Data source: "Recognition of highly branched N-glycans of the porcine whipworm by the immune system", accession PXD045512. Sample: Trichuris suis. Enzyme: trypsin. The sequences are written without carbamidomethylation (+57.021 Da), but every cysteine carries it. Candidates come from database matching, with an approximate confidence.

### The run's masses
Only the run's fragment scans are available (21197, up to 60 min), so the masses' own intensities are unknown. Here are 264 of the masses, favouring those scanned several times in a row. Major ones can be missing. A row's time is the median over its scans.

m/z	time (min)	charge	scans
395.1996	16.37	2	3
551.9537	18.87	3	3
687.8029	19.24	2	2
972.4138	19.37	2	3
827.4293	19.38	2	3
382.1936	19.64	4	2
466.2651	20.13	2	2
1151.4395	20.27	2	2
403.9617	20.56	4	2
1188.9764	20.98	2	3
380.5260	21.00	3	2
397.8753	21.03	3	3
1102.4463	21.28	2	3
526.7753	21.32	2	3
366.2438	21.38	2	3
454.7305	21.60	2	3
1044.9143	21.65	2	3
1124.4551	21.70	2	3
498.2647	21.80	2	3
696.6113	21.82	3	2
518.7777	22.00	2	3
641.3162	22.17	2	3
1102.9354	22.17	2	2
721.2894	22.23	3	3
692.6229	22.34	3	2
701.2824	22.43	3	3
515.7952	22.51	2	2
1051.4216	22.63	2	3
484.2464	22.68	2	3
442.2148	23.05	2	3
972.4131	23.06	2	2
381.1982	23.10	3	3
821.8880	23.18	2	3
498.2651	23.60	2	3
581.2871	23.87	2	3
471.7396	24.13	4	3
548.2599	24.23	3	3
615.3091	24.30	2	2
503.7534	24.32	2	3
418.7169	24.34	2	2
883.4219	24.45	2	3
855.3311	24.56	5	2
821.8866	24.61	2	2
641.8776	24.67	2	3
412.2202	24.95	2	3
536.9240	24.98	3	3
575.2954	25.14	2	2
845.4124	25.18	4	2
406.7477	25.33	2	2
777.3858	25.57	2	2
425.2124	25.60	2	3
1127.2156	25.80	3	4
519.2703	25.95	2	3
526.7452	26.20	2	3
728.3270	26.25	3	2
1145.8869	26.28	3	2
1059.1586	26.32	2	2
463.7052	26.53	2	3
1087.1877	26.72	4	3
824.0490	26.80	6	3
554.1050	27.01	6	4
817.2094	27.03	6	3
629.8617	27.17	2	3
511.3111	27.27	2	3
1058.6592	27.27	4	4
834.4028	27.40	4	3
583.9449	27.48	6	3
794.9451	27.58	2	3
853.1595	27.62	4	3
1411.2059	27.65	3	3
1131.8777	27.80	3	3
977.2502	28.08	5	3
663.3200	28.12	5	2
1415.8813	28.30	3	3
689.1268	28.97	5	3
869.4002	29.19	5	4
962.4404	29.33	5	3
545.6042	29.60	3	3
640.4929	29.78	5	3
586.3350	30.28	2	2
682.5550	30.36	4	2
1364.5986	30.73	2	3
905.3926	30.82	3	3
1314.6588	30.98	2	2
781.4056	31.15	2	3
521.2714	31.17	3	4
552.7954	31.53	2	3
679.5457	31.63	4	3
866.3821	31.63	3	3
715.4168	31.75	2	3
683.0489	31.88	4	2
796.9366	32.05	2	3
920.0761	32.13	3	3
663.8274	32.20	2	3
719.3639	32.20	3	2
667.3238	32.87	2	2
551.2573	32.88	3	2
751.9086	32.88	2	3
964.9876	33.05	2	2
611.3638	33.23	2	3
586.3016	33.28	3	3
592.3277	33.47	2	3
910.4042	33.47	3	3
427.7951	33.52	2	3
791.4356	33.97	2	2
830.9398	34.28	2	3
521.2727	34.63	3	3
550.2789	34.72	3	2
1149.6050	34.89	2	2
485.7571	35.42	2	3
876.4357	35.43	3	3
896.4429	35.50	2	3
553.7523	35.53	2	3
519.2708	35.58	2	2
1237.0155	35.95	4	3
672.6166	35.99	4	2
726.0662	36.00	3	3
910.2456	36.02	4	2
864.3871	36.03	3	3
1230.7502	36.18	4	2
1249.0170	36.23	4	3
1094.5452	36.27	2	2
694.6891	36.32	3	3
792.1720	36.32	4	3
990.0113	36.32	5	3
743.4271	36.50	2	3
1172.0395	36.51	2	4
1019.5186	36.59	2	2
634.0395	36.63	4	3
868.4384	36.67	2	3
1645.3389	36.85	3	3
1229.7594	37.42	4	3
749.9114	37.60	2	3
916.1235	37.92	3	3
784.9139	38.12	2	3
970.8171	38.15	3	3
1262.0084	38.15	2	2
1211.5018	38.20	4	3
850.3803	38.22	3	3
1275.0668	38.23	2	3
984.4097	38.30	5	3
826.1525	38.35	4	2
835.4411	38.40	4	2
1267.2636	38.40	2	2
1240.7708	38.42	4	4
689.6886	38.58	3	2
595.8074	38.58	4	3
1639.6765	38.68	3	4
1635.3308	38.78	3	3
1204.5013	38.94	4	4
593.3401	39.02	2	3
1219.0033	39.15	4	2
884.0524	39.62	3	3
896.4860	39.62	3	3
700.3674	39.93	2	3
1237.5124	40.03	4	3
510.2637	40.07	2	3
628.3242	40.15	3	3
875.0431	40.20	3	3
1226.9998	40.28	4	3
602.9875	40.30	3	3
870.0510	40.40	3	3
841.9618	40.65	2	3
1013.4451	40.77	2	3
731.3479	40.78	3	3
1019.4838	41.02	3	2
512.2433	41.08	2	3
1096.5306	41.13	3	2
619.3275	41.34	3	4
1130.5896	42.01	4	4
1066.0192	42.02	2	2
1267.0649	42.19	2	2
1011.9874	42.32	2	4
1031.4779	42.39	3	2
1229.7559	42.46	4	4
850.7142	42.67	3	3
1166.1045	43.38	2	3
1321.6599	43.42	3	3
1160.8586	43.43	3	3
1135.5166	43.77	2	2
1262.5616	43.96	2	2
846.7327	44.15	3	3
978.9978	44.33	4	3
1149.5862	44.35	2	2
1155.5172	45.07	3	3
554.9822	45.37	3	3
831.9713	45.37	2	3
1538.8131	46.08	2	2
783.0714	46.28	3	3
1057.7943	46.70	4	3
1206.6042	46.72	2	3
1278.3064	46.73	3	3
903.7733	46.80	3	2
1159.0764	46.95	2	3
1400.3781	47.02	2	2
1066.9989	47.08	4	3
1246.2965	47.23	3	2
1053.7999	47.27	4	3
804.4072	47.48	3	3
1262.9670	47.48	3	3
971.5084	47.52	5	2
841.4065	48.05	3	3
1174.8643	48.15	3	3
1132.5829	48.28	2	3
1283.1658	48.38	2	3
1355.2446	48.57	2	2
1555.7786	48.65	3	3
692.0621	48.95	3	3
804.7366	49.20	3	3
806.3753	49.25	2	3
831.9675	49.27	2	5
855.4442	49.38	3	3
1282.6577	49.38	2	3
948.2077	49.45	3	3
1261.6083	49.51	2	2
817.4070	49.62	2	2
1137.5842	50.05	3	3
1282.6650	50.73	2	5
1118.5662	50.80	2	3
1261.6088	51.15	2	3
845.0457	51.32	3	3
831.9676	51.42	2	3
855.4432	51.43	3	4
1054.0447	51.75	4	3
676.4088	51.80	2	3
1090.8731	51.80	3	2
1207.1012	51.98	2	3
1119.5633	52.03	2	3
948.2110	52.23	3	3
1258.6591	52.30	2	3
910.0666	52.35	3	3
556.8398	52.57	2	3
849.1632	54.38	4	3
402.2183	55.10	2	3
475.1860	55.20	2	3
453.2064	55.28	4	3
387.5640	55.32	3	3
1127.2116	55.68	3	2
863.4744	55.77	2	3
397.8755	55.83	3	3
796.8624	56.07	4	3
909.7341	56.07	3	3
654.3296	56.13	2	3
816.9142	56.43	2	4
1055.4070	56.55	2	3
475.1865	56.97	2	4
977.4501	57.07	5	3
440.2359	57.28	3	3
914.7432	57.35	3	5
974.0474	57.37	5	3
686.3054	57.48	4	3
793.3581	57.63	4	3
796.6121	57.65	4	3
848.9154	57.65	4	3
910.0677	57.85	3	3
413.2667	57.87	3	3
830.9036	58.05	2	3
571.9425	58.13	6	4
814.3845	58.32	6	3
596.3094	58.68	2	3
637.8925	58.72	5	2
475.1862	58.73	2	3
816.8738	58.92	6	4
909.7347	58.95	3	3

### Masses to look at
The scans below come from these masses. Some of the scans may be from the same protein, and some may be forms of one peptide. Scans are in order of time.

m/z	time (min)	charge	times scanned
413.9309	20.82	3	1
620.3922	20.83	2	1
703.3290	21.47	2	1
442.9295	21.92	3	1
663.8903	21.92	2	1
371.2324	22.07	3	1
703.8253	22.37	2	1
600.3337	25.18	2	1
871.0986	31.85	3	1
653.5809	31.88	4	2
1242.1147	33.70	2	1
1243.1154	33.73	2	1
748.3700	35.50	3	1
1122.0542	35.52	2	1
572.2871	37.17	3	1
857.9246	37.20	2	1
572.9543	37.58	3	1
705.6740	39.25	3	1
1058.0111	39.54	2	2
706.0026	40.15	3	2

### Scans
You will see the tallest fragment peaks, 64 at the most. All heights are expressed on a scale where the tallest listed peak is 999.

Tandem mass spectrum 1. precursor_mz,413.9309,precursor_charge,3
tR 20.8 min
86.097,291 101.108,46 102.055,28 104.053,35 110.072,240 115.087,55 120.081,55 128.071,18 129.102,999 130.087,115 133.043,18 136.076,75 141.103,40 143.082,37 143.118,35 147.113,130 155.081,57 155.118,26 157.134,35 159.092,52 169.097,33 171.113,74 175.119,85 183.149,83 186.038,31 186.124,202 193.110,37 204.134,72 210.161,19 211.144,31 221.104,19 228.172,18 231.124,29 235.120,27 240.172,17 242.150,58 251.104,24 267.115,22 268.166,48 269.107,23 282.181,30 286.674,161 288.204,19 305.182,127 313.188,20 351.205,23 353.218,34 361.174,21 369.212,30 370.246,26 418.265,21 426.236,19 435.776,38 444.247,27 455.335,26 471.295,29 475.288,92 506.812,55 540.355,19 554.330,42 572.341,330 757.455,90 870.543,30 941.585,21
Fragment annotation:
immonium L/I 86.097
a1 101.108
int. AA-28 115.087
y1-18 129.102
y1-17 130.087
b3-18(2+) 141.103
int. AA 143.082
int. VA-28 143.118
y1 147.113
int. PG 155.081
int. VA 171.113
y2-18 186.124
y2 204.134
b2-18 210.161
b2-17 211.144
b2 228.172
int. VAA 242.150
int. PGI 268.166
b3-17 282.181
y6(2+) 286.674
y3 305.182
int. AALG 313.188
b4-17 353.218
int. PGIT 369.212
b4 370.246
y4 418.265
int. PGITG 426.236
y9(2+) 435.776
y10(2+) 471.295
y5 475.288
y11(2+) 506.812
b6 540.355
y6-18 554.330
y6 572.341
y8 757.455
y9 870.543
y10 941.585
Peptide candidates:
* KVAALGKPGITGK 0.99
Protein: Calponin-homology (CH) domain-containing protein (M513_04591, A0A085NV11)

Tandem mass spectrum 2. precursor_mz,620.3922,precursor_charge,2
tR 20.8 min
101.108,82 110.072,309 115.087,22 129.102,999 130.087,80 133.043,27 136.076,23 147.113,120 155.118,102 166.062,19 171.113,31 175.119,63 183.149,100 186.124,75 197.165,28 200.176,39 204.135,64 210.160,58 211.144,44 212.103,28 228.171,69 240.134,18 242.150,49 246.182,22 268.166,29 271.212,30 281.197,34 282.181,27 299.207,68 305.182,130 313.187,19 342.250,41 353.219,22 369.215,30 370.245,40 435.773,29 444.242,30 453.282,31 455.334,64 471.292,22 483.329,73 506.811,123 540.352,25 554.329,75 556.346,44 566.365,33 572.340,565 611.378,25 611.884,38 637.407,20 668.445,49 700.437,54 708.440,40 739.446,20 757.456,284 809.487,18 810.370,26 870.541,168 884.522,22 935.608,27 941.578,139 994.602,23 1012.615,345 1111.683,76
The same neutral mass as scan 1, at another charge and at about the same time. Shared peaks include scan 1's y3, y6, y8, y9, y9(2+), y10, y10(2+) and y11(2+).
Fragment annotation:
a1 101.108
y1-18 129.102
y1-17 130.087
y1 147.113
int. VA 171.113
y2-18 186.124
a2 200.176
y2 204.135
b2-18 210.160
b2-17 211.144
b2 228.171
int. VAA 242.150
int. PGI 268.166
a3 271.212
b3-18 281.197
b3-17 282.181
b3 299.207
y3 305.182
int. AALG 313.187
a4 342.250
b4-17 353.219
int. PGIT 369.215
b4 370.245
y9(2+) 435.773
a5 455.334
y10(2+) 471.292
b5 483.329
y11(2+) 506.811
b6 540.352
y6-18 554.329
y12(2+) 556.346
y6 572.340
precursor-17(2+) 611.884
b7 668.445
y7 700.437
y8-18 739.446
y8 757.456
y9 870.541
b10 935.608
y10 941.578
y11-18 994.602
y11 1012.615
y12 1111.683
Peptide candidates:
* KVAALGKPGITGK 0.99
Protein: Calponin-homology (CH) domain-containing protein (M513_04591, A0A085NV11)

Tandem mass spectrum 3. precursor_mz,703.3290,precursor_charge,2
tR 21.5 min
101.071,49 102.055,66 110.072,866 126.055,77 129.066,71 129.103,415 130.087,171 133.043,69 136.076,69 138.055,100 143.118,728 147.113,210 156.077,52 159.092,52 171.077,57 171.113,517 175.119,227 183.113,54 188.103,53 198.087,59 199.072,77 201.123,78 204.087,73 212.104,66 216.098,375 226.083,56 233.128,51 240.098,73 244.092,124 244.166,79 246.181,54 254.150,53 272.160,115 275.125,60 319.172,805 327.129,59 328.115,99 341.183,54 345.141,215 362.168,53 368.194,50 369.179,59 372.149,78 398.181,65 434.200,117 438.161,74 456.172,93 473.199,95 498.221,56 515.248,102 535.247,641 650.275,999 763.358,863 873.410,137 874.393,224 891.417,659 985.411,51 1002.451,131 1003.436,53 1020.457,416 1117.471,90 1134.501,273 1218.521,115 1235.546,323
Fragment annotation:
immonium Q 101.071
immonium E 102.055
a2 143.118
b2 171.113
y1 175.119
int. VT-18 183.113
int. TN-28 188.103
int. TN-18 198.087
int. VT 201.123
int. TN 216.098
int. NE-18 226.083
int. NE 244.092
a3 244.166
b3-18 254.150
b3 272.160
y3 319.172
int. TNE-18 327.129
int. TNE 345.141
b4-18 368.194
b4-17 369.179
int. NEQ 372.149
y4 434.200
int. TNEQ 473.199
b5-17 498.221
b5 515.248
y5 535.247
y6 650.275
y7 763.358
y8-18 873.410
y8-17 874.393
y8 891.417
y9-18 1002.451
y9-17 1003.436
y9 1020.457
y10-17 1117.471
y10 1134.501
y11-17 1218.521
y11 1235.546
Peptide candidates:
* AVTNEQIDTDGSR 0.99
Protein: Calponin-homology (CH) domain-containing protein (M513_04591, A0A085NV11)

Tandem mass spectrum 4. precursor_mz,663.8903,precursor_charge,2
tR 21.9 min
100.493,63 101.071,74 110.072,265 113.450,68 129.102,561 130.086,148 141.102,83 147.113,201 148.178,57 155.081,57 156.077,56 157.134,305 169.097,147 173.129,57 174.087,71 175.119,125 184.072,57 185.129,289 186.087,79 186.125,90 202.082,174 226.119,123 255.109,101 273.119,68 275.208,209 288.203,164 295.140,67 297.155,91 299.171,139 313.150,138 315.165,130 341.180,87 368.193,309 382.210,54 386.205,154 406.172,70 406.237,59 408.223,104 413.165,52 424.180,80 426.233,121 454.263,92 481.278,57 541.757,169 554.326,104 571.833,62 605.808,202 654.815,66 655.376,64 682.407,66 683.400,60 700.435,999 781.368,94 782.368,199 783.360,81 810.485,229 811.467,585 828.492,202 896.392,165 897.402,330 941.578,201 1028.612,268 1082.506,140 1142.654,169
Fragment annotation:
immonium Q 101.071
y1-18 129.102
y1-17 130.086
y1 147.113
a2 157.134
int. NS-28 174.087
int. NS-18 184.072
b2 185.129
int. AN 186.087
int. NS 202.082
int. QP 226.119
int. ANS-18 255.109
int. ANS 273.119
y2 275.208
int. PNT-18 295.140
int. NSI-18 297.155
b3 299.171
int. PNT 313.150
int. NSI 315.165
b4-18 368.193
b4 386.205
y7-17(2+) 406.237
int. SIQP 426.233
b5-18 481.278
y10(2+) 571.833
precursor-17(2+) 655.376
y6 700.435
y7-18 810.485
y7-17 811.467
y7 828.492
y8 941.578
y9 1028.612
y10 1142.654
Peptide candidates:
* LANSIQPNTIKK 0.99
Protein: Calponin-homology (CH) domain-containing protein (M513_04591, A0A085NV11)

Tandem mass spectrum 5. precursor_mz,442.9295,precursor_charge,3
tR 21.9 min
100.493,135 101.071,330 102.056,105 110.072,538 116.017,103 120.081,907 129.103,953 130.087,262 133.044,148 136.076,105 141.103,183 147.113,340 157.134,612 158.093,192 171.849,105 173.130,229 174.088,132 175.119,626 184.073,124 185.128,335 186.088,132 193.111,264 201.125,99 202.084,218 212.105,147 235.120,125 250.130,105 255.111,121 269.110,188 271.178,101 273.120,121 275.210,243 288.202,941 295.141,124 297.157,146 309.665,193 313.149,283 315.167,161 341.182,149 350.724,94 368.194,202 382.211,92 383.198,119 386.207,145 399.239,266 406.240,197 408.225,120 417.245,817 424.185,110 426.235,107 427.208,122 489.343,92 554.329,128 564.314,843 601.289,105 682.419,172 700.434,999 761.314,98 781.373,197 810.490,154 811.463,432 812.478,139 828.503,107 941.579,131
The same neutral mass as scan 4, at another charge and at about the same time. Shared peaks include scan 4's b2, b4, y1, y2, y6, y7 and y8.
Fragment annotation:
immonium Q 101.071
y1-18 129.103
y1-17 130.087
y1 147.113
a2 157.134
b2 185.128
int. ANS-18 255.111
a3 271.178
int. ANS 273.120
y2 275.210
int. NSI-18 297.157
int. NSI 315.167
y6(2+) 350.724
b4-18 368.194
b4 386.207
y7-17(2+) 406.240
int. SIQP 426.235
y4 489.343
y6-18 682.419
y6 700.434
y7-18 810.490
y7-17 811.463
y7 828.503
y8 941.579
Peptide candidates:
* LANSIQPNTIKK 0.99
Protein: Calponin-homology (CH) domain-containing protein (M513_04591, A0A085NV11)

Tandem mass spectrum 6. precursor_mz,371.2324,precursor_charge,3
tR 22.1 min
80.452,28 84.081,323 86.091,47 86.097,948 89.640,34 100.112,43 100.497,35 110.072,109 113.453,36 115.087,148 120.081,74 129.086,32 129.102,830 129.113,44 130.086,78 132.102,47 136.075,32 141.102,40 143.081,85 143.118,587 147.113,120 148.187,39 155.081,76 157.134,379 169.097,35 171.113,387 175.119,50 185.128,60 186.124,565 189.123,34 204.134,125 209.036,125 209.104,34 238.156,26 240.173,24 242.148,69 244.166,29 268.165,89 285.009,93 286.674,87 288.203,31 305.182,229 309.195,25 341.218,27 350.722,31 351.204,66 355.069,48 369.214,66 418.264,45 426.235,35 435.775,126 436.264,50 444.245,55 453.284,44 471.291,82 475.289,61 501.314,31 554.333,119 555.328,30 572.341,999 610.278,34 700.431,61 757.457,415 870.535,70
Against scan 2, this peptide measures about 128.09 Da lighter. The peaks in common include scan 2's y2, y3, y6, y7, y8, y9, y9(2+) and y10(2+). Moved by the same mass: scan 2's b3 to 171.113 (b2 here), b4 to 242.148 (b3 here).
Fragment annotation:
immonium K-17 84.081
immonium L/I 86.097
int. AA-28 115.087
y1-18 129.102
y1-17 130.086
int. AA 143.081
a2 143.118
y1 147.113
int. PG 155.081
int. AL-28 157.134
b2 171.113
int. AL 185.128
y2-18 186.124
y2 204.134
b3 242.148
int. PGI 268.165
y6(2+) 286.674
y3 305.182
y7(2+) 350.722
int. PGIT 369.214
y4 418.264
int. PGITG 426.235
y9(2+) 435.775
y10(2+) 471.291
y5 475.289
y6-18 554.333
y6 572.341
y7 700.431
y8 757.457
y9 870.535
Peptide candidates:
* VAALGKPGITGK 0.99
Protein: Calponin-homology (CH) domain-containing protein (M513_04591, A0A085NV11)

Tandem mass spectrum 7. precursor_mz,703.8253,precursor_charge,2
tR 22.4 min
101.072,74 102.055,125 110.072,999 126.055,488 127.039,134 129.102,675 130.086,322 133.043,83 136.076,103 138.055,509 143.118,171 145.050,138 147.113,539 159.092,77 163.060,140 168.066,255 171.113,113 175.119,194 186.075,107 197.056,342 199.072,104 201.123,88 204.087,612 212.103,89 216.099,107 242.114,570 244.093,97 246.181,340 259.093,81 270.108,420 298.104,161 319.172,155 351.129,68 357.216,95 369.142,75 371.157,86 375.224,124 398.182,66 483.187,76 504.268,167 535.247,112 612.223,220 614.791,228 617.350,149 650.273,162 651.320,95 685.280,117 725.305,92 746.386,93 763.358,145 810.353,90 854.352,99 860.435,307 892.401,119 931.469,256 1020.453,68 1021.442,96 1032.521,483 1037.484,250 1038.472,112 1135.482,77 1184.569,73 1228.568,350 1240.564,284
Against scan 3, the neutral mass is about 0.99 Da heavier. The peaks in common include scan 3's b2, y1, y3, y5, y6 and y7. Moved by the same mass: scan 3's y8 to 892.401, y9 to 1021.442, y10 to 1135.482.
Fragment annotation:
immonium E 102.055
a2 143.118
b2 171.113
y1 175.119
y3 319.172
y5 535.247
y6 650.273
y7 763.358
y8 892.401
y9 1021.442
y10 1135.482
Peptide candidates:
* AVTNEQ[+0.9840]IDTDGSR 0.90
Protein: Calponin-homology (CH) domain-containing protein (M513_04591, A0A085NV11)

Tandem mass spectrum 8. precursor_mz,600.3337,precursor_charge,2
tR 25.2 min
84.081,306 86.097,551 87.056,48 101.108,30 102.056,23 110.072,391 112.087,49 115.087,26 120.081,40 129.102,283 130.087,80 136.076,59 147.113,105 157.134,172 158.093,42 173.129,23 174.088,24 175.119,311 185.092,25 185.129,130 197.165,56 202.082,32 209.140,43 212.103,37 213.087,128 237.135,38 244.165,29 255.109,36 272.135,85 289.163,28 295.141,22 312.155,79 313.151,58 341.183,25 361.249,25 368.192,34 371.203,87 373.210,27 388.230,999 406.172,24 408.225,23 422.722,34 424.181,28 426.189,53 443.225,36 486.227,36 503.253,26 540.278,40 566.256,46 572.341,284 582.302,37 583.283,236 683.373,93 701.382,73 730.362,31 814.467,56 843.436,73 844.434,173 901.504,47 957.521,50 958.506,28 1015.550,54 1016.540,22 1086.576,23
Against scan 4, this peptide measures about 127.11 Da lighter. Recurring here: that scan's b2 and y1. Shifted by that mass: that scan's y7 to 701.382 (y6 here), y8 to 814.467 (y7 here), y9 to 901.504 (y8 here), y10 to 1015.550 (y9 here).
Fragment annotation:
immonium K-17 84.081
immonium L/I 86.097
immonium N 87.056
immonium K 101.108
y1-18 129.102
y1-17 130.087
y1 147.113
a2 157.134
b2 185.129
int. PNT-18 295.141
int. PNT 313.151
y3 361.249
b4-18 368.192
y5 572.341
y6-18 683.373
y6 701.382
y7 814.467
y8 901.504
y9 1015.550
y10 1086.576
Peptide candidates:
* LANSIQ[+0.9840]PNTIK 0.99
Protein: Calponin-homology (CH) domain-containing protein (M513_04591, A0A085NV11)

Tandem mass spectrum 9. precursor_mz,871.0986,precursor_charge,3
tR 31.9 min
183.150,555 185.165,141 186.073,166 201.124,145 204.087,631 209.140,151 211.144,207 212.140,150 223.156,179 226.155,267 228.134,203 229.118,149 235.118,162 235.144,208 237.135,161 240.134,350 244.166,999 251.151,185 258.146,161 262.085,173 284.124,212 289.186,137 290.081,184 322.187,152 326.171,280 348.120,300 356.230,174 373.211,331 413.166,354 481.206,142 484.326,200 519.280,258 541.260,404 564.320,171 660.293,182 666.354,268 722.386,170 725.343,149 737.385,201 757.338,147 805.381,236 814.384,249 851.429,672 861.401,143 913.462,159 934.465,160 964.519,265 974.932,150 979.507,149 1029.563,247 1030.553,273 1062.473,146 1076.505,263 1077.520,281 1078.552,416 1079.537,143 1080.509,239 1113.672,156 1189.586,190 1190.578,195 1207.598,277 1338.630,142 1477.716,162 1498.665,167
Fragment annotation:
y2-17 201.124
b2-17 211.144
y3 289.186
b3 356.230
b4 484.326
y5 519.280
y6 666.354
y7 737.385
y8 851.429
y9 964.519
y10 1078.552
y11-18 1189.586
y11-17 1190.578
y11 1207.598
y12 1338.630
y13 1498.665
Peptide candidates:
* KVQKPISNFACMENINAFTEAAK 0.90
Protein: Calponin-homology (CH) domain-containing protein (M513_04591, A0A085NV11)

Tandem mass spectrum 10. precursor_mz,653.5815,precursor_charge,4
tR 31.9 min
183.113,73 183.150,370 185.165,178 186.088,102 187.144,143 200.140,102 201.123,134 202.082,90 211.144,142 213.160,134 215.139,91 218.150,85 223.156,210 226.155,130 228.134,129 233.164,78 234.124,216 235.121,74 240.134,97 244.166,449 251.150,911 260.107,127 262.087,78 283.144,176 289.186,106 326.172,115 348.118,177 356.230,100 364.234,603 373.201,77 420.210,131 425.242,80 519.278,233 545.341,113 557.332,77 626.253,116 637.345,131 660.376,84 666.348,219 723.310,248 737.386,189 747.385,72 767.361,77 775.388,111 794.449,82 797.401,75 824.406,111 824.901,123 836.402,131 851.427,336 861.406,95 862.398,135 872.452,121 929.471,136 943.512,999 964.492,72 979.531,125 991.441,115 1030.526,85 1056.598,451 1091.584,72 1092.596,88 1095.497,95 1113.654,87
The same neutral mass as scan 9, at another charge and at about the same time. The peaks in common include that scan's b3, y3, y5, y6, y7 and y8.
Fragment annotation:
y2-18 200.140
y2-17 201.123
b2-17 211.144
y2 218.150
y3 289.186
b3 356.230
y5 519.278
b10(2+) 557.332
b11(2+) 637.345
y6 666.348
y7 737.386
b14(2+) 824.406
b14(2+) 13C 824.901
y8 851.427
b10 1113.654
Peptide candidates:
* KVQKPISNFACMENINAFTEAAK 0.90
Protein: Calponin-homology (CH) domain-containing protein (M513_04591, A0A085NV11)

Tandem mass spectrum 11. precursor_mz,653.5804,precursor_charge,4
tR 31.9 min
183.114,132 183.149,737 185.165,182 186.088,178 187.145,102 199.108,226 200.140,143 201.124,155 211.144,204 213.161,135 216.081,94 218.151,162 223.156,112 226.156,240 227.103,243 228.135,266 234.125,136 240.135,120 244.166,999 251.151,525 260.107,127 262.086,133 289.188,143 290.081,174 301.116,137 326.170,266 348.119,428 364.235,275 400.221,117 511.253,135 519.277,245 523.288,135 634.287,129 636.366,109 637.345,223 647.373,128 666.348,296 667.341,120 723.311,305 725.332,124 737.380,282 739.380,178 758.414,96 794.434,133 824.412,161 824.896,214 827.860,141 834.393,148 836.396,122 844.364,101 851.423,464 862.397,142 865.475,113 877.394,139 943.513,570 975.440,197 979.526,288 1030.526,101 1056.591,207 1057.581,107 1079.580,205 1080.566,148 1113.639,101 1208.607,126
The same precursor as scan 10 and at about the same time. Recurring here: that scan's b11(2+), b14(2+), y2, y3, y5, y6, y7 and y8.
Fragment annotation:
y2-18 200.140
y2-17 201.124
b2-17 211.144
y2 218.151
y3 289.188
y4-18 400.221
y5 519.277
b11(2+) 637.345
y6 666.348
y7 737.380
b14(2+) 824.412
y8-17 834.393
y8 851.423
b10 1113.639
Peptide candidates:
* KVQKPISNFACMENINAFTEAAK 0.90
Protein: Calponin-homology (CH) domain-containing protein (M513_04591, A0A085NV11)

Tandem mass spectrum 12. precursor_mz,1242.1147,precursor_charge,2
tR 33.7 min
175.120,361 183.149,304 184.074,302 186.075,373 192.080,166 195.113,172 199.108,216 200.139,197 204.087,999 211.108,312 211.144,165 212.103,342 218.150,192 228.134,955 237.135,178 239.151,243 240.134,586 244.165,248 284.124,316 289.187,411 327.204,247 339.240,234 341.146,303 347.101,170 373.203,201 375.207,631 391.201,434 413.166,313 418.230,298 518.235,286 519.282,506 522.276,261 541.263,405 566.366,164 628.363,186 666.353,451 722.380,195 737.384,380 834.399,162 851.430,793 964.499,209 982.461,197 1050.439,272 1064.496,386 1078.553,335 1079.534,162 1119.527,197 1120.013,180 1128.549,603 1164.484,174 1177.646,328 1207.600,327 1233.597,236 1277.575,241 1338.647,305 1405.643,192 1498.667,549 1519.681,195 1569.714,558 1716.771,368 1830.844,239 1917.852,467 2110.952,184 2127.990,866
Against scan 9, the neutral mass is about 128.06 Da lighter. The peaks in common include that scan's y6, y7, y8, y9, y10, y11, y12 and y13.
Fragment annotation:
int. PI-28 183.149
a2 200.139
b2-17 211.108
int. PI 211.144
y2 218.150
b2 228.134
y3 289.187
int. KPI 339.240
y4 418.230
y5 519.282
b5 566.366
y6 666.353
y7 737.384
y8-17 834.399
y8 851.430
y9 964.499
y19(2+) 1064.496
y10 1078.553
y20-18(2+) 1119.527
y20(2+) 1128.549
y11 1207.600
precursor-17(2+) 1233.597
y12 1338.647
y13 1498.667
y14 1569.714
y15 1716.771
y17 1917.852
y19-17 2110.952
y19 2127.990
Peptide candidates:
* VQKPISNFACMENINAFTEAAK 0.90
Protein: Calponin-homology (CH) domain-containing protein (M513_04591, A0A085NV11)

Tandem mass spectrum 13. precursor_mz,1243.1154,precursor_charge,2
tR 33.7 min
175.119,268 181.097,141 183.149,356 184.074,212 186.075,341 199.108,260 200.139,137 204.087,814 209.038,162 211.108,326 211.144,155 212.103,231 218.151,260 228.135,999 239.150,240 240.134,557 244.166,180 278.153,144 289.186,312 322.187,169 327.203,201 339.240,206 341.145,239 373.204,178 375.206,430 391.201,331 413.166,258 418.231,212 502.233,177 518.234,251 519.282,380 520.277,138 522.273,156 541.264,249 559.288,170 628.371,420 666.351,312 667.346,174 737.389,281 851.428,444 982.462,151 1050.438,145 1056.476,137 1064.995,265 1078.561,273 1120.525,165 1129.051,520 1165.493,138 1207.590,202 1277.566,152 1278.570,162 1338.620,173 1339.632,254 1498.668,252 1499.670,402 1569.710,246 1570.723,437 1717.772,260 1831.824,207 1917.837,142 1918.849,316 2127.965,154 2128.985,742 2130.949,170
Fragment annotation:
int. PI-28 183.149
a2 200.139
b2-17 211.108
int. PI 211.144
y2 218.151
b2 228.135
y3 289.186
int. KPI 339.240
y4 418.231
y5 519.282
y6 666.351
y7 737.389
y8 851.428
y19-17(2+) 1056.476
y19(2+) 1064.995
y10 1078.561
y20-17(2+) 1120.525
y20(2+) 1129.051
y11 1207.590
y12 1338.620
y12 13C 1339.632
y13 1498.668
y13 13C 1499.670
y14 1569.710
y14 13C 1570.723
y16 1831.824
y17 1918.849
y19 2128.985
Peptide candidates:
* VQKPISN[+0.9840]FACMENINAFTEAAK isolated at M+1 0.80
* VQKPISNFACMENINAFTEAAK isolated at M+2 0.10
Protein: Calponin-homology (CH) domain-containing protein (M513_04591, A0A085NV11)

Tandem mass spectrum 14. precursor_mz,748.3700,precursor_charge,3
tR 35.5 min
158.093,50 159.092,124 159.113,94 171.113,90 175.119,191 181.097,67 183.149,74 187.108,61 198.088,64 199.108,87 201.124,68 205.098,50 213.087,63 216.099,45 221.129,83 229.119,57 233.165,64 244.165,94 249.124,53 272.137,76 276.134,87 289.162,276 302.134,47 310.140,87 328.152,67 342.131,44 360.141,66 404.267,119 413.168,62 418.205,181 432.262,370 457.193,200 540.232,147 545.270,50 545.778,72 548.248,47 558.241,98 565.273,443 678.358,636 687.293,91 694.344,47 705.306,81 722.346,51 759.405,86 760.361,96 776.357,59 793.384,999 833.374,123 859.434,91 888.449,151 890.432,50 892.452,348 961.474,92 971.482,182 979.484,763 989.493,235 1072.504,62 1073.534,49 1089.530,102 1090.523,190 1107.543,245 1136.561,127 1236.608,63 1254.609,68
Fragment annotation:
y1-17 158.093
int. SV-28 159.113
int. PT-28 171.113
y1 175.119
int. PT-18 181.097
int. SV 187.108
int. QS-18 198.088
int. PT 199.108
int. DL-28 201.124
int. FG 205.098
int. QS 216.099
int. TF-28 221.129
int. DL 229.119
int. TF 249.124
y2-17 272.137
int. FQ 276.134
y2 289.162
int. SVD 302.134
int. PTE-18 310.140
int. PTE 328.152
int. TEE-18 342.131
int. TEE 360.141
a4 404.267
y3 418.205
b4 432.262
int. PTEE 457.193
y9-18(2+) 545.270
y4-17 548.248
int. PTEET 558.241
y4 565.273
y5 678.358
int. PTEETF 705.306
b7 759.405
y6-17 776.357
y6 793.384
b8 888.449
y7 892.452
y8-18 961.474
b9-18 971.482
y8 979.484
b9 989.493
y9-18 1089.530
y9-17 1090.523
y9 1107.543
b10 1136.561
y10-18 1236.608
y10 1254.609
Peptide candidates:
* KFGVPTEETFQSVDLFENR 0.99
Protein: Calponin-homology (CH) domain-containing protein (M513_04591, A0A085NV11)

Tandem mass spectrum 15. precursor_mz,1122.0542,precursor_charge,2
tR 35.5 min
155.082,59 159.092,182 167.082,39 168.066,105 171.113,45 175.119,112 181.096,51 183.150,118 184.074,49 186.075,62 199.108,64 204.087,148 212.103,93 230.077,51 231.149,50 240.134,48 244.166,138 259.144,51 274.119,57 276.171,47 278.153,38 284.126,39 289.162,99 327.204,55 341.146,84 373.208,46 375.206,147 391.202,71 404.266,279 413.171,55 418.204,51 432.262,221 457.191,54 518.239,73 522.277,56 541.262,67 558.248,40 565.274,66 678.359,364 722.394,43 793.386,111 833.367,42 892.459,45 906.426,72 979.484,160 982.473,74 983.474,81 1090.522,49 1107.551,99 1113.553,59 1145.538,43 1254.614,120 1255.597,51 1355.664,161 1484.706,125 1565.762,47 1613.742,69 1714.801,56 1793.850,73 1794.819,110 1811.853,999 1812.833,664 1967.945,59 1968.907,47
Same neutral mass as scan 14, in a different charge state and at about the same time. Shared peaks include that scan's y3, y4, y5, y6, y7, y8, y9 and y10.
Fragment annotation:
int. PT-28 171.113
y1 175.119
int. PT-18 181.096
int. PT 199.108
b2-17 259.144
b2 276.171
y2 289.162
a4 404.266
y3 418.204
b4 432.262
int. PTEE 457.191
y4 565.274
y5 678.359
y6 793.386
y7 892.459
y15(2+) 906.426
y8 979.484
y9-17 1090.522
y9 1107.551
precursor-17(2+) 1113.553
y10 1254.614
y11 1355.664
y12 1484.706
b14 1565.762
y13 1613.742
y14 1714.801
y15-18 1793.850
y15-17 1794.819
y15 1811.853
y17 1967.945
Peptide candidates:
* KFGVPTEETFQSVDLFENR 0.99
Protein: Calponin-homology (CH) domain-containing protein (M513_04591, A0A085NV11)

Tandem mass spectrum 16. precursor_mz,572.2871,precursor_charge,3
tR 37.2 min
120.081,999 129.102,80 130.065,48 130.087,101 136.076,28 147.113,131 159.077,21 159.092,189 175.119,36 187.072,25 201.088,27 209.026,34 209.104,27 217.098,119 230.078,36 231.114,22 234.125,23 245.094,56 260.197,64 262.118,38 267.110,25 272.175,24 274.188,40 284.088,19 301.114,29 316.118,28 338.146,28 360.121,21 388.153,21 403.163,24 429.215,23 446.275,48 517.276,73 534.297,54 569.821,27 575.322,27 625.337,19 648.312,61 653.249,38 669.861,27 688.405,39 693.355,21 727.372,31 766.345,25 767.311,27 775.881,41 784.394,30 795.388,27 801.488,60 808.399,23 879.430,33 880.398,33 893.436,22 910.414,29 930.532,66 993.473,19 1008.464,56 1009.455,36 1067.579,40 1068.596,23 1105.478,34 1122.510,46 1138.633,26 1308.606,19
Fragment annotation:
immonium F 120.081
y1-18 129.102
y1-17 130.087
y1 147.113
int. DA-28 159.077
immonium W 159.092
int. DA 187.072
int. AE 201.088
int. AH 209.104
int. ND 230.078
a2 234.125
b2-17 245.094
y2 260.197
b2 262.118
int. HE 267.110
int. NDA 301.114
int. EAH 338.146
b3-17 360.121
int. LEW 429.215
y3 446.275
y8(2+) 534.297
y9(2+) 569.821
y4 575.322
y10-18(2+) 625.337
y11(2+) 669.861
y5 688.405
y12(2+) 727.372
b7-18 767.311
b13-18(2+) 775.881
y13(2+) 784.394
y6 801.488
y7 930.532
b9-18 1009.455
y8 1067.579
b10-18 1122.510
y9 1138.633
Peptide candidates:
* FNDAEAHEILEWIK 0.99
Protein: Calponin-homology (CH) domain-containing protein (M513_04591, A0A085NV11)
Another precursor seems to contribute: EFEEAAEDFMNEVR, charge 3, m/z 572.58; its peaks: y1 175.119, y2 274.188, y4 517.276, y5 648.312, y6 795.388, y7 910.414

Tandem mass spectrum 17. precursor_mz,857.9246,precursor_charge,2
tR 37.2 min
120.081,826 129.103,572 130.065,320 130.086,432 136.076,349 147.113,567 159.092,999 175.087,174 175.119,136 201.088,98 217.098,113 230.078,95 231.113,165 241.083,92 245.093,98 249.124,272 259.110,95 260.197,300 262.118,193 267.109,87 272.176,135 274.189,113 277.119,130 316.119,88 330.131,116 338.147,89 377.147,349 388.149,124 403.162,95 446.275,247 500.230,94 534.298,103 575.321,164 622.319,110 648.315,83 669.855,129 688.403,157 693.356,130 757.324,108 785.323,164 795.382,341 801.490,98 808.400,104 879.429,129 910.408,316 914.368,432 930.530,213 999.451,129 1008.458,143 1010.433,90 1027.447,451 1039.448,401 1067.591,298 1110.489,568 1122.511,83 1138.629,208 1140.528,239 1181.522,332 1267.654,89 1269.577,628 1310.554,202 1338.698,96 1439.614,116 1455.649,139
Same neutral mass as scan 16, in a different charge state and at about the same time. Shared peaks include scan 16's y4, y5, y6, y7, y8, y8(2+), y9 and y11(2+).
Fragment annotation:
immonium F 120.081
y1-18 129.103
y1-17 130.086
y1 147.113
immonium W 159.092
int. AE 201.088
int. ND 230.078
b2-17 245.093
y2 260.197
b2 262.118
int. HE 267.109
int. EAH 338.147
b3 377.147
y3 446.275
y8(2+) 534.298
y4 575.321
y11(2+) 669.855
y5 688.403
a7 757.324
b7 785.323
y6 801.490
b8 914.368
y7 930.530
a9 999.451
b9-17 1010.433
b9 1027.447
y8 1067.591
b10-18 1122.511
y9 1138.629
b10 1140.528
y10 1267.654
b11 1269.577
y11 1338.698
b12 1455.649
Peptide candidates:
* FNDAEAHEILEWIK 0.99
Protein: Calponin-homology (CH) domain-containing protein (M513_04591, A0A085NV11)
Another precursor seems to contribute: EFEEAAEDFMNEVR, charge 2, m/z 858.36; its peaks: y1 175.119, y2 274.189, b2 277.119, y5 648.315, y6 795.382, y7 910.408, y8 1039.448, y9 1110.489, y10 1181.522, y12 1439.614

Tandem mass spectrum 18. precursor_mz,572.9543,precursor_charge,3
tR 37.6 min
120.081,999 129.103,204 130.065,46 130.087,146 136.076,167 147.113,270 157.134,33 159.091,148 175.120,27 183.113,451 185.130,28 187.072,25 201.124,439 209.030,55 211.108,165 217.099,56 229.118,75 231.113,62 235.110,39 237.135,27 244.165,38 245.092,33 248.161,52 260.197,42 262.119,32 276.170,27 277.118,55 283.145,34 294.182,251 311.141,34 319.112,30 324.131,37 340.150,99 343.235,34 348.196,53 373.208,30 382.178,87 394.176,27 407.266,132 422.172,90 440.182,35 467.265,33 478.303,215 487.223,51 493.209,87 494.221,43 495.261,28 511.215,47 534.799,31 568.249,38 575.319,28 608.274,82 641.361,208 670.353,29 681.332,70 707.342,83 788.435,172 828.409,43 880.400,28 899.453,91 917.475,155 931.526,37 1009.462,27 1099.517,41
Fragment annotation:
immonium F 120.081
y1-18 129.103
y1-17 130.087
y1 147.113
immonium W 159.091
b2-17 245.092
y2 260.197
b2 262.119
y4 575.319
Peptide candidates:
* FNDAEAHEILEWIK isolated at M+2 0.60
* other 0.40
Protein: Calponin-homology (CH) domain-containing protein (M513_04591, A0A085NV11), if the peptide is right

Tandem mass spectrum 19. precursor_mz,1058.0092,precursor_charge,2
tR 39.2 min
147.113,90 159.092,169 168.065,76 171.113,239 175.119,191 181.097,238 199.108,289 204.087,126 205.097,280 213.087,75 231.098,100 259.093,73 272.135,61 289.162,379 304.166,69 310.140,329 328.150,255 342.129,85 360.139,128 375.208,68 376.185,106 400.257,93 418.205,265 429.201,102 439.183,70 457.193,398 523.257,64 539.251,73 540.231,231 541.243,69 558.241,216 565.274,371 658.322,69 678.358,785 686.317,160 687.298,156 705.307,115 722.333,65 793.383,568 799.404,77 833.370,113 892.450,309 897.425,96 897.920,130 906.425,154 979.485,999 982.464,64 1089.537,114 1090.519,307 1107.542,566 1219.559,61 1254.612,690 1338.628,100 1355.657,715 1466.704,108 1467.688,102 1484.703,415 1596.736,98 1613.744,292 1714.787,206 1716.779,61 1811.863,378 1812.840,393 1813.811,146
Against scan 14, the neutral mass is about 128.08 Da lighter. Shared peaks include that scan's y3, y4, y5, y6, y7, y8, y9 and y10.
Fragment annotation:
int. PT-28 171.113
y1 175.119
int. PT-18 181.097
int. PT 199.108
b2 205.097
int. TE-18 213.087
int. TE 231.098
int. EE 259.093
y2-17 272.135
y2 289.162
b3 304.166
int. PTE-18 310.140
int. PTE 328.150
int. TEE-18 342.129
int. TEE 360.139
int. DLF 376.185
y3 418.205
int. PTEE 457.193
int. PTEET 558.241
y4 565.274
y5 678.358
int. PTEETF 705.307
y6 793.383
y7 892.450
y15-18(2+) 897.425
y15-17(2+) 897.920
y15(2+) 906.425
y8 979.485
y9-18 1089.537
y9-17 1090.519
y9 1107.542
y10 1254.612
y11-17 1338.628
y11 1355.657
y12-18 1466.704
y12-17 1467.688
y12 1484.703
y13 1613.744
y14 1714.787
Peptide candidates:
* FGVPTEETFQSVDLFENR 0.99
Protein: Calponin-homology (CH) domain-containing protein (M513_04591, A0A085NV11)

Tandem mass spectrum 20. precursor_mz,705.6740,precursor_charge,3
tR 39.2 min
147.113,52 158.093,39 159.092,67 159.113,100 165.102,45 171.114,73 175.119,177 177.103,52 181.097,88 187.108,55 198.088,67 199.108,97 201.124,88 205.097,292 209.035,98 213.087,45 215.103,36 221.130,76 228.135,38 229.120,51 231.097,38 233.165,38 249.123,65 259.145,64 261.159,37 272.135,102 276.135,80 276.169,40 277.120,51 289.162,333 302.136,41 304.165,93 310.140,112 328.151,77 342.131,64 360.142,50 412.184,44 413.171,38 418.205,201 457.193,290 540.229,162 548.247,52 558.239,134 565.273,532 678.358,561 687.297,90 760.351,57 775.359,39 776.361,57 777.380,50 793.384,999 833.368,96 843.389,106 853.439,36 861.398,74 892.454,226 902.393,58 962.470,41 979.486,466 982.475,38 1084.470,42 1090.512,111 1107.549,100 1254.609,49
The same neutral mass as scan 19, at another charge and at about the same time. The peaks in common include scan 19's y3, y4, y5, y6, y7, y8, y9 and y10.
Fragment annotation:
y1-17 158.093
int. SV-28 159.113
int. PT-28 171.114
y1 175.119
a2 177.103
int. PT-18 181.097
int. SV 187.108
int. PT 199.108
int. DL-28 201.124
b2 205.097
int. TE-18 213.087
int. VD 215.103
int. TF-28 221.130
int. DL 229.120
int. TE 231.097
int. LF-28 233.165
int. TF 249.123
int. LF 261.159
y2-17 272.135
int. FQ 276.135
a3 276.169
int. FE 277.120
y2 289.162
int. SVD 302.136
b3 304.165
int. PTE-18 310.140
int. PTE 328.151
int. TEE-18 342.131
int. TEE 360.142
y3 418.205
int. PTEE 457.193
y4-17 548.247
int. PTEET 558.239
y4 565.273
y5 678.358
b7 760.351
y6-17 776.361
y6 793.384
b8-18 843.389
b8 861.398
y7 892.454
y8 979.486
y9-17 1090.512
y9 1107.549
y10 1254.609
Peptide candidates:
* FGVPTEETFQSVDLFENR 0.99
Protein: Calponin-homology (CH) domain-containing protein (M513_04591, A0A085NV11)

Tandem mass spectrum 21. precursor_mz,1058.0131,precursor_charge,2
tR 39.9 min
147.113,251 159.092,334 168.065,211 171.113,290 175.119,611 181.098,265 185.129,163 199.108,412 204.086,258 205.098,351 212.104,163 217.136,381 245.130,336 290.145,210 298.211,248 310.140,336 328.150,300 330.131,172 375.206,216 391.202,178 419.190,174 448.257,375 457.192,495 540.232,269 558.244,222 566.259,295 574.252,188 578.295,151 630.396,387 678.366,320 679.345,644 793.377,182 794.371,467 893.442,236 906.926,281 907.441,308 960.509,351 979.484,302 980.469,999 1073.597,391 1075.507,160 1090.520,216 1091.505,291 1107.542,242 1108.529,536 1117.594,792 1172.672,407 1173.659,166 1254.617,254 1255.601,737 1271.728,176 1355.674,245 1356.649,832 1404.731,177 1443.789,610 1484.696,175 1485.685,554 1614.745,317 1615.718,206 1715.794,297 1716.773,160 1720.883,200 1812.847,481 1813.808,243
Same precursor as scan 19. The peaks in common include that scan's y1, y5, y6, y8, y9, y10, y11 and y12.
Fragment annotation:
y1 175.119
b2 205.098
y5 678.366
y6 793.377
y8 979.484
y9-17 1090.520
y9 1107.542
y10 1254.617
y11 1355.674
y12 1484.696
Peptide candidates:
* FGVPTEETFQSVDLFENR 0.90
Protein: Calponin-homology (CH) domain-containing protein (M513_04591, A0A085NV11)
Another precursor seems to contribute: MLVDDVGDVVITNDGATILR, charge 2, m/z 1058.55; its peaks: b2 245.130, b5 574.252, y6 630.396, y9 960.509, y10 1073.597, y11 1172.672, y12 1271.728, y14 1443.789

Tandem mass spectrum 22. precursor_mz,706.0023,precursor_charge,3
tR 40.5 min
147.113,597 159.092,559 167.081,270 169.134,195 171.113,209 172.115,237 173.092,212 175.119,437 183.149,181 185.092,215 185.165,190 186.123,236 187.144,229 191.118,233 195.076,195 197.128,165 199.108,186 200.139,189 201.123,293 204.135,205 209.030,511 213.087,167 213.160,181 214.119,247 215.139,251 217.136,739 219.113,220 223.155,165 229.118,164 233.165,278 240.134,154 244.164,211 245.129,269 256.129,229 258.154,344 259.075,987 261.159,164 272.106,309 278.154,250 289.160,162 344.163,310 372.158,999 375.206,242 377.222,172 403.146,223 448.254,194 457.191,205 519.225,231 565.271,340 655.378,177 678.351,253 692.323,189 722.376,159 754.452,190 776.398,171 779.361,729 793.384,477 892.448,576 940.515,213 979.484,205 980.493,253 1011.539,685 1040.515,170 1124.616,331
Fragment annotation:
y1 175.119
y2 289.160
y4 565.271
y5 678.351
y6 793.384
y7 892.448
y8 979.484
y8 13C 980.493
Peptide candidates:
* FGVPTEETFQSVDLFENR isolated at M+1 0.55
* FGVPTEETFQ[+0.9840]SVDLFENR 0.35
Protein: Calponin-homology (CH) domain-containing protein (M513_04591, A0A085NV11)

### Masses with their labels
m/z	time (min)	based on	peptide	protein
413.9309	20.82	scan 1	KVAALGKPGITGK	Calponin-homology (CH) domain-containing protein (A0A085NV11)
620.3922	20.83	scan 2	KVAALGKPGITGK	Calponin-homology (CH) domain-containing protein (A0A085NV11)
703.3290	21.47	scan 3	AVTNEQIDTDGSR	Calponin-homology (CH) domain-containing protein (A0A085NV11)
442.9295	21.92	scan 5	LANSIQPNTIKK	Calponin-homology (CH) domain-containing protein (A0A085NV11)
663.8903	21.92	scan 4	LANSIQPNTIKK	Calponin-homology (CH) domain-containing protein (A0A085NV11)
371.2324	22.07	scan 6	VAALGKPGITGK	Calponin-homology (CH) domain-containing protein (A0A085NV11)
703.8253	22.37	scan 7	AVTNEQ[+0.9840]IDTDGSR	Calponin-homology (CH) domain-containing protein (A0A085NV11)
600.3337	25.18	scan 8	LANSIQ[+0.9840]PNTIK	Calponin-homology (CH) domain-containing protein (A0A085NV11)
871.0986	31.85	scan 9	KVQKPISNFACMENINAFTEAAK	Calponin-homology (CH) domain-containing protein (A0A085NV11)
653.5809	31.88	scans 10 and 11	KVQKPISNFACMENINAFTEAAK	Calponin-homology (CH) domain-containing protein (A0A085NV11)
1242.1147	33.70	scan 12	VQKPISNFACMENINAFTEAAK	Calponin-homology (CH) domain-containing protein (A0A085NV11)
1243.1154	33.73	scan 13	VQKPISN[+0.9840]FACMENINAFTEAAK isolated at M+1 (uncertain)	Calponin-homology (CH) domain-containing protein (A0A085NV11)
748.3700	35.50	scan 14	KFGVPTEETFQSVDLFENR	Calponin-homology (CH) domain-containing protein (A0A085NV11)
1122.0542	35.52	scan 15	KFGVPTEETFQSVDLFENR	Calponin-homology (CH) domain-containing protein (A0A085NV11)
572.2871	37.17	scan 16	FNDAEAHEILEWIK	Calponin-homology (CH) domain-containing protein (A0A085NV11)
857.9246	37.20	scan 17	FNDAEAHEILEWIK	Calponin-homology (CH) domain-containing protein (A0A085NV11)
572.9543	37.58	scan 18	FNDAEAHEILEWIK isolated at M+2 (uncertain)	Calponin-homology (CH) domain-containing protein (A0A085NV11), if the peptide is right
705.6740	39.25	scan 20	FGVPTEETFQSVDLFENR	Calponin-homology (CH) domain-containing protein (A0A085NV11)
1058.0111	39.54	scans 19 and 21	FGVPTEETFQSVDLFENR	Calponin-homology (CH) domain-containing protein (A0A085NV11)
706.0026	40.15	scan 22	FGVPTEETFQSVDLFENR isolated at M+1 (uncertain)	Calponin-homology (CH) domain-containing protein (A0A085NV11)

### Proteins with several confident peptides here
- Scans 1, 2, 3, 4, 5, 6, 7, 8, 9, 10, 11, 12, 13, 14, 15, 16, 17, 19, 20, 21 and 22: 10 peptides of Calponin-homology (CH) domain-containing protein (M513_04591, A0A085NV11). These scans cover residues 152-178, 215-267 and 282-294 of its 303 residues. Scan 18 may belong here too.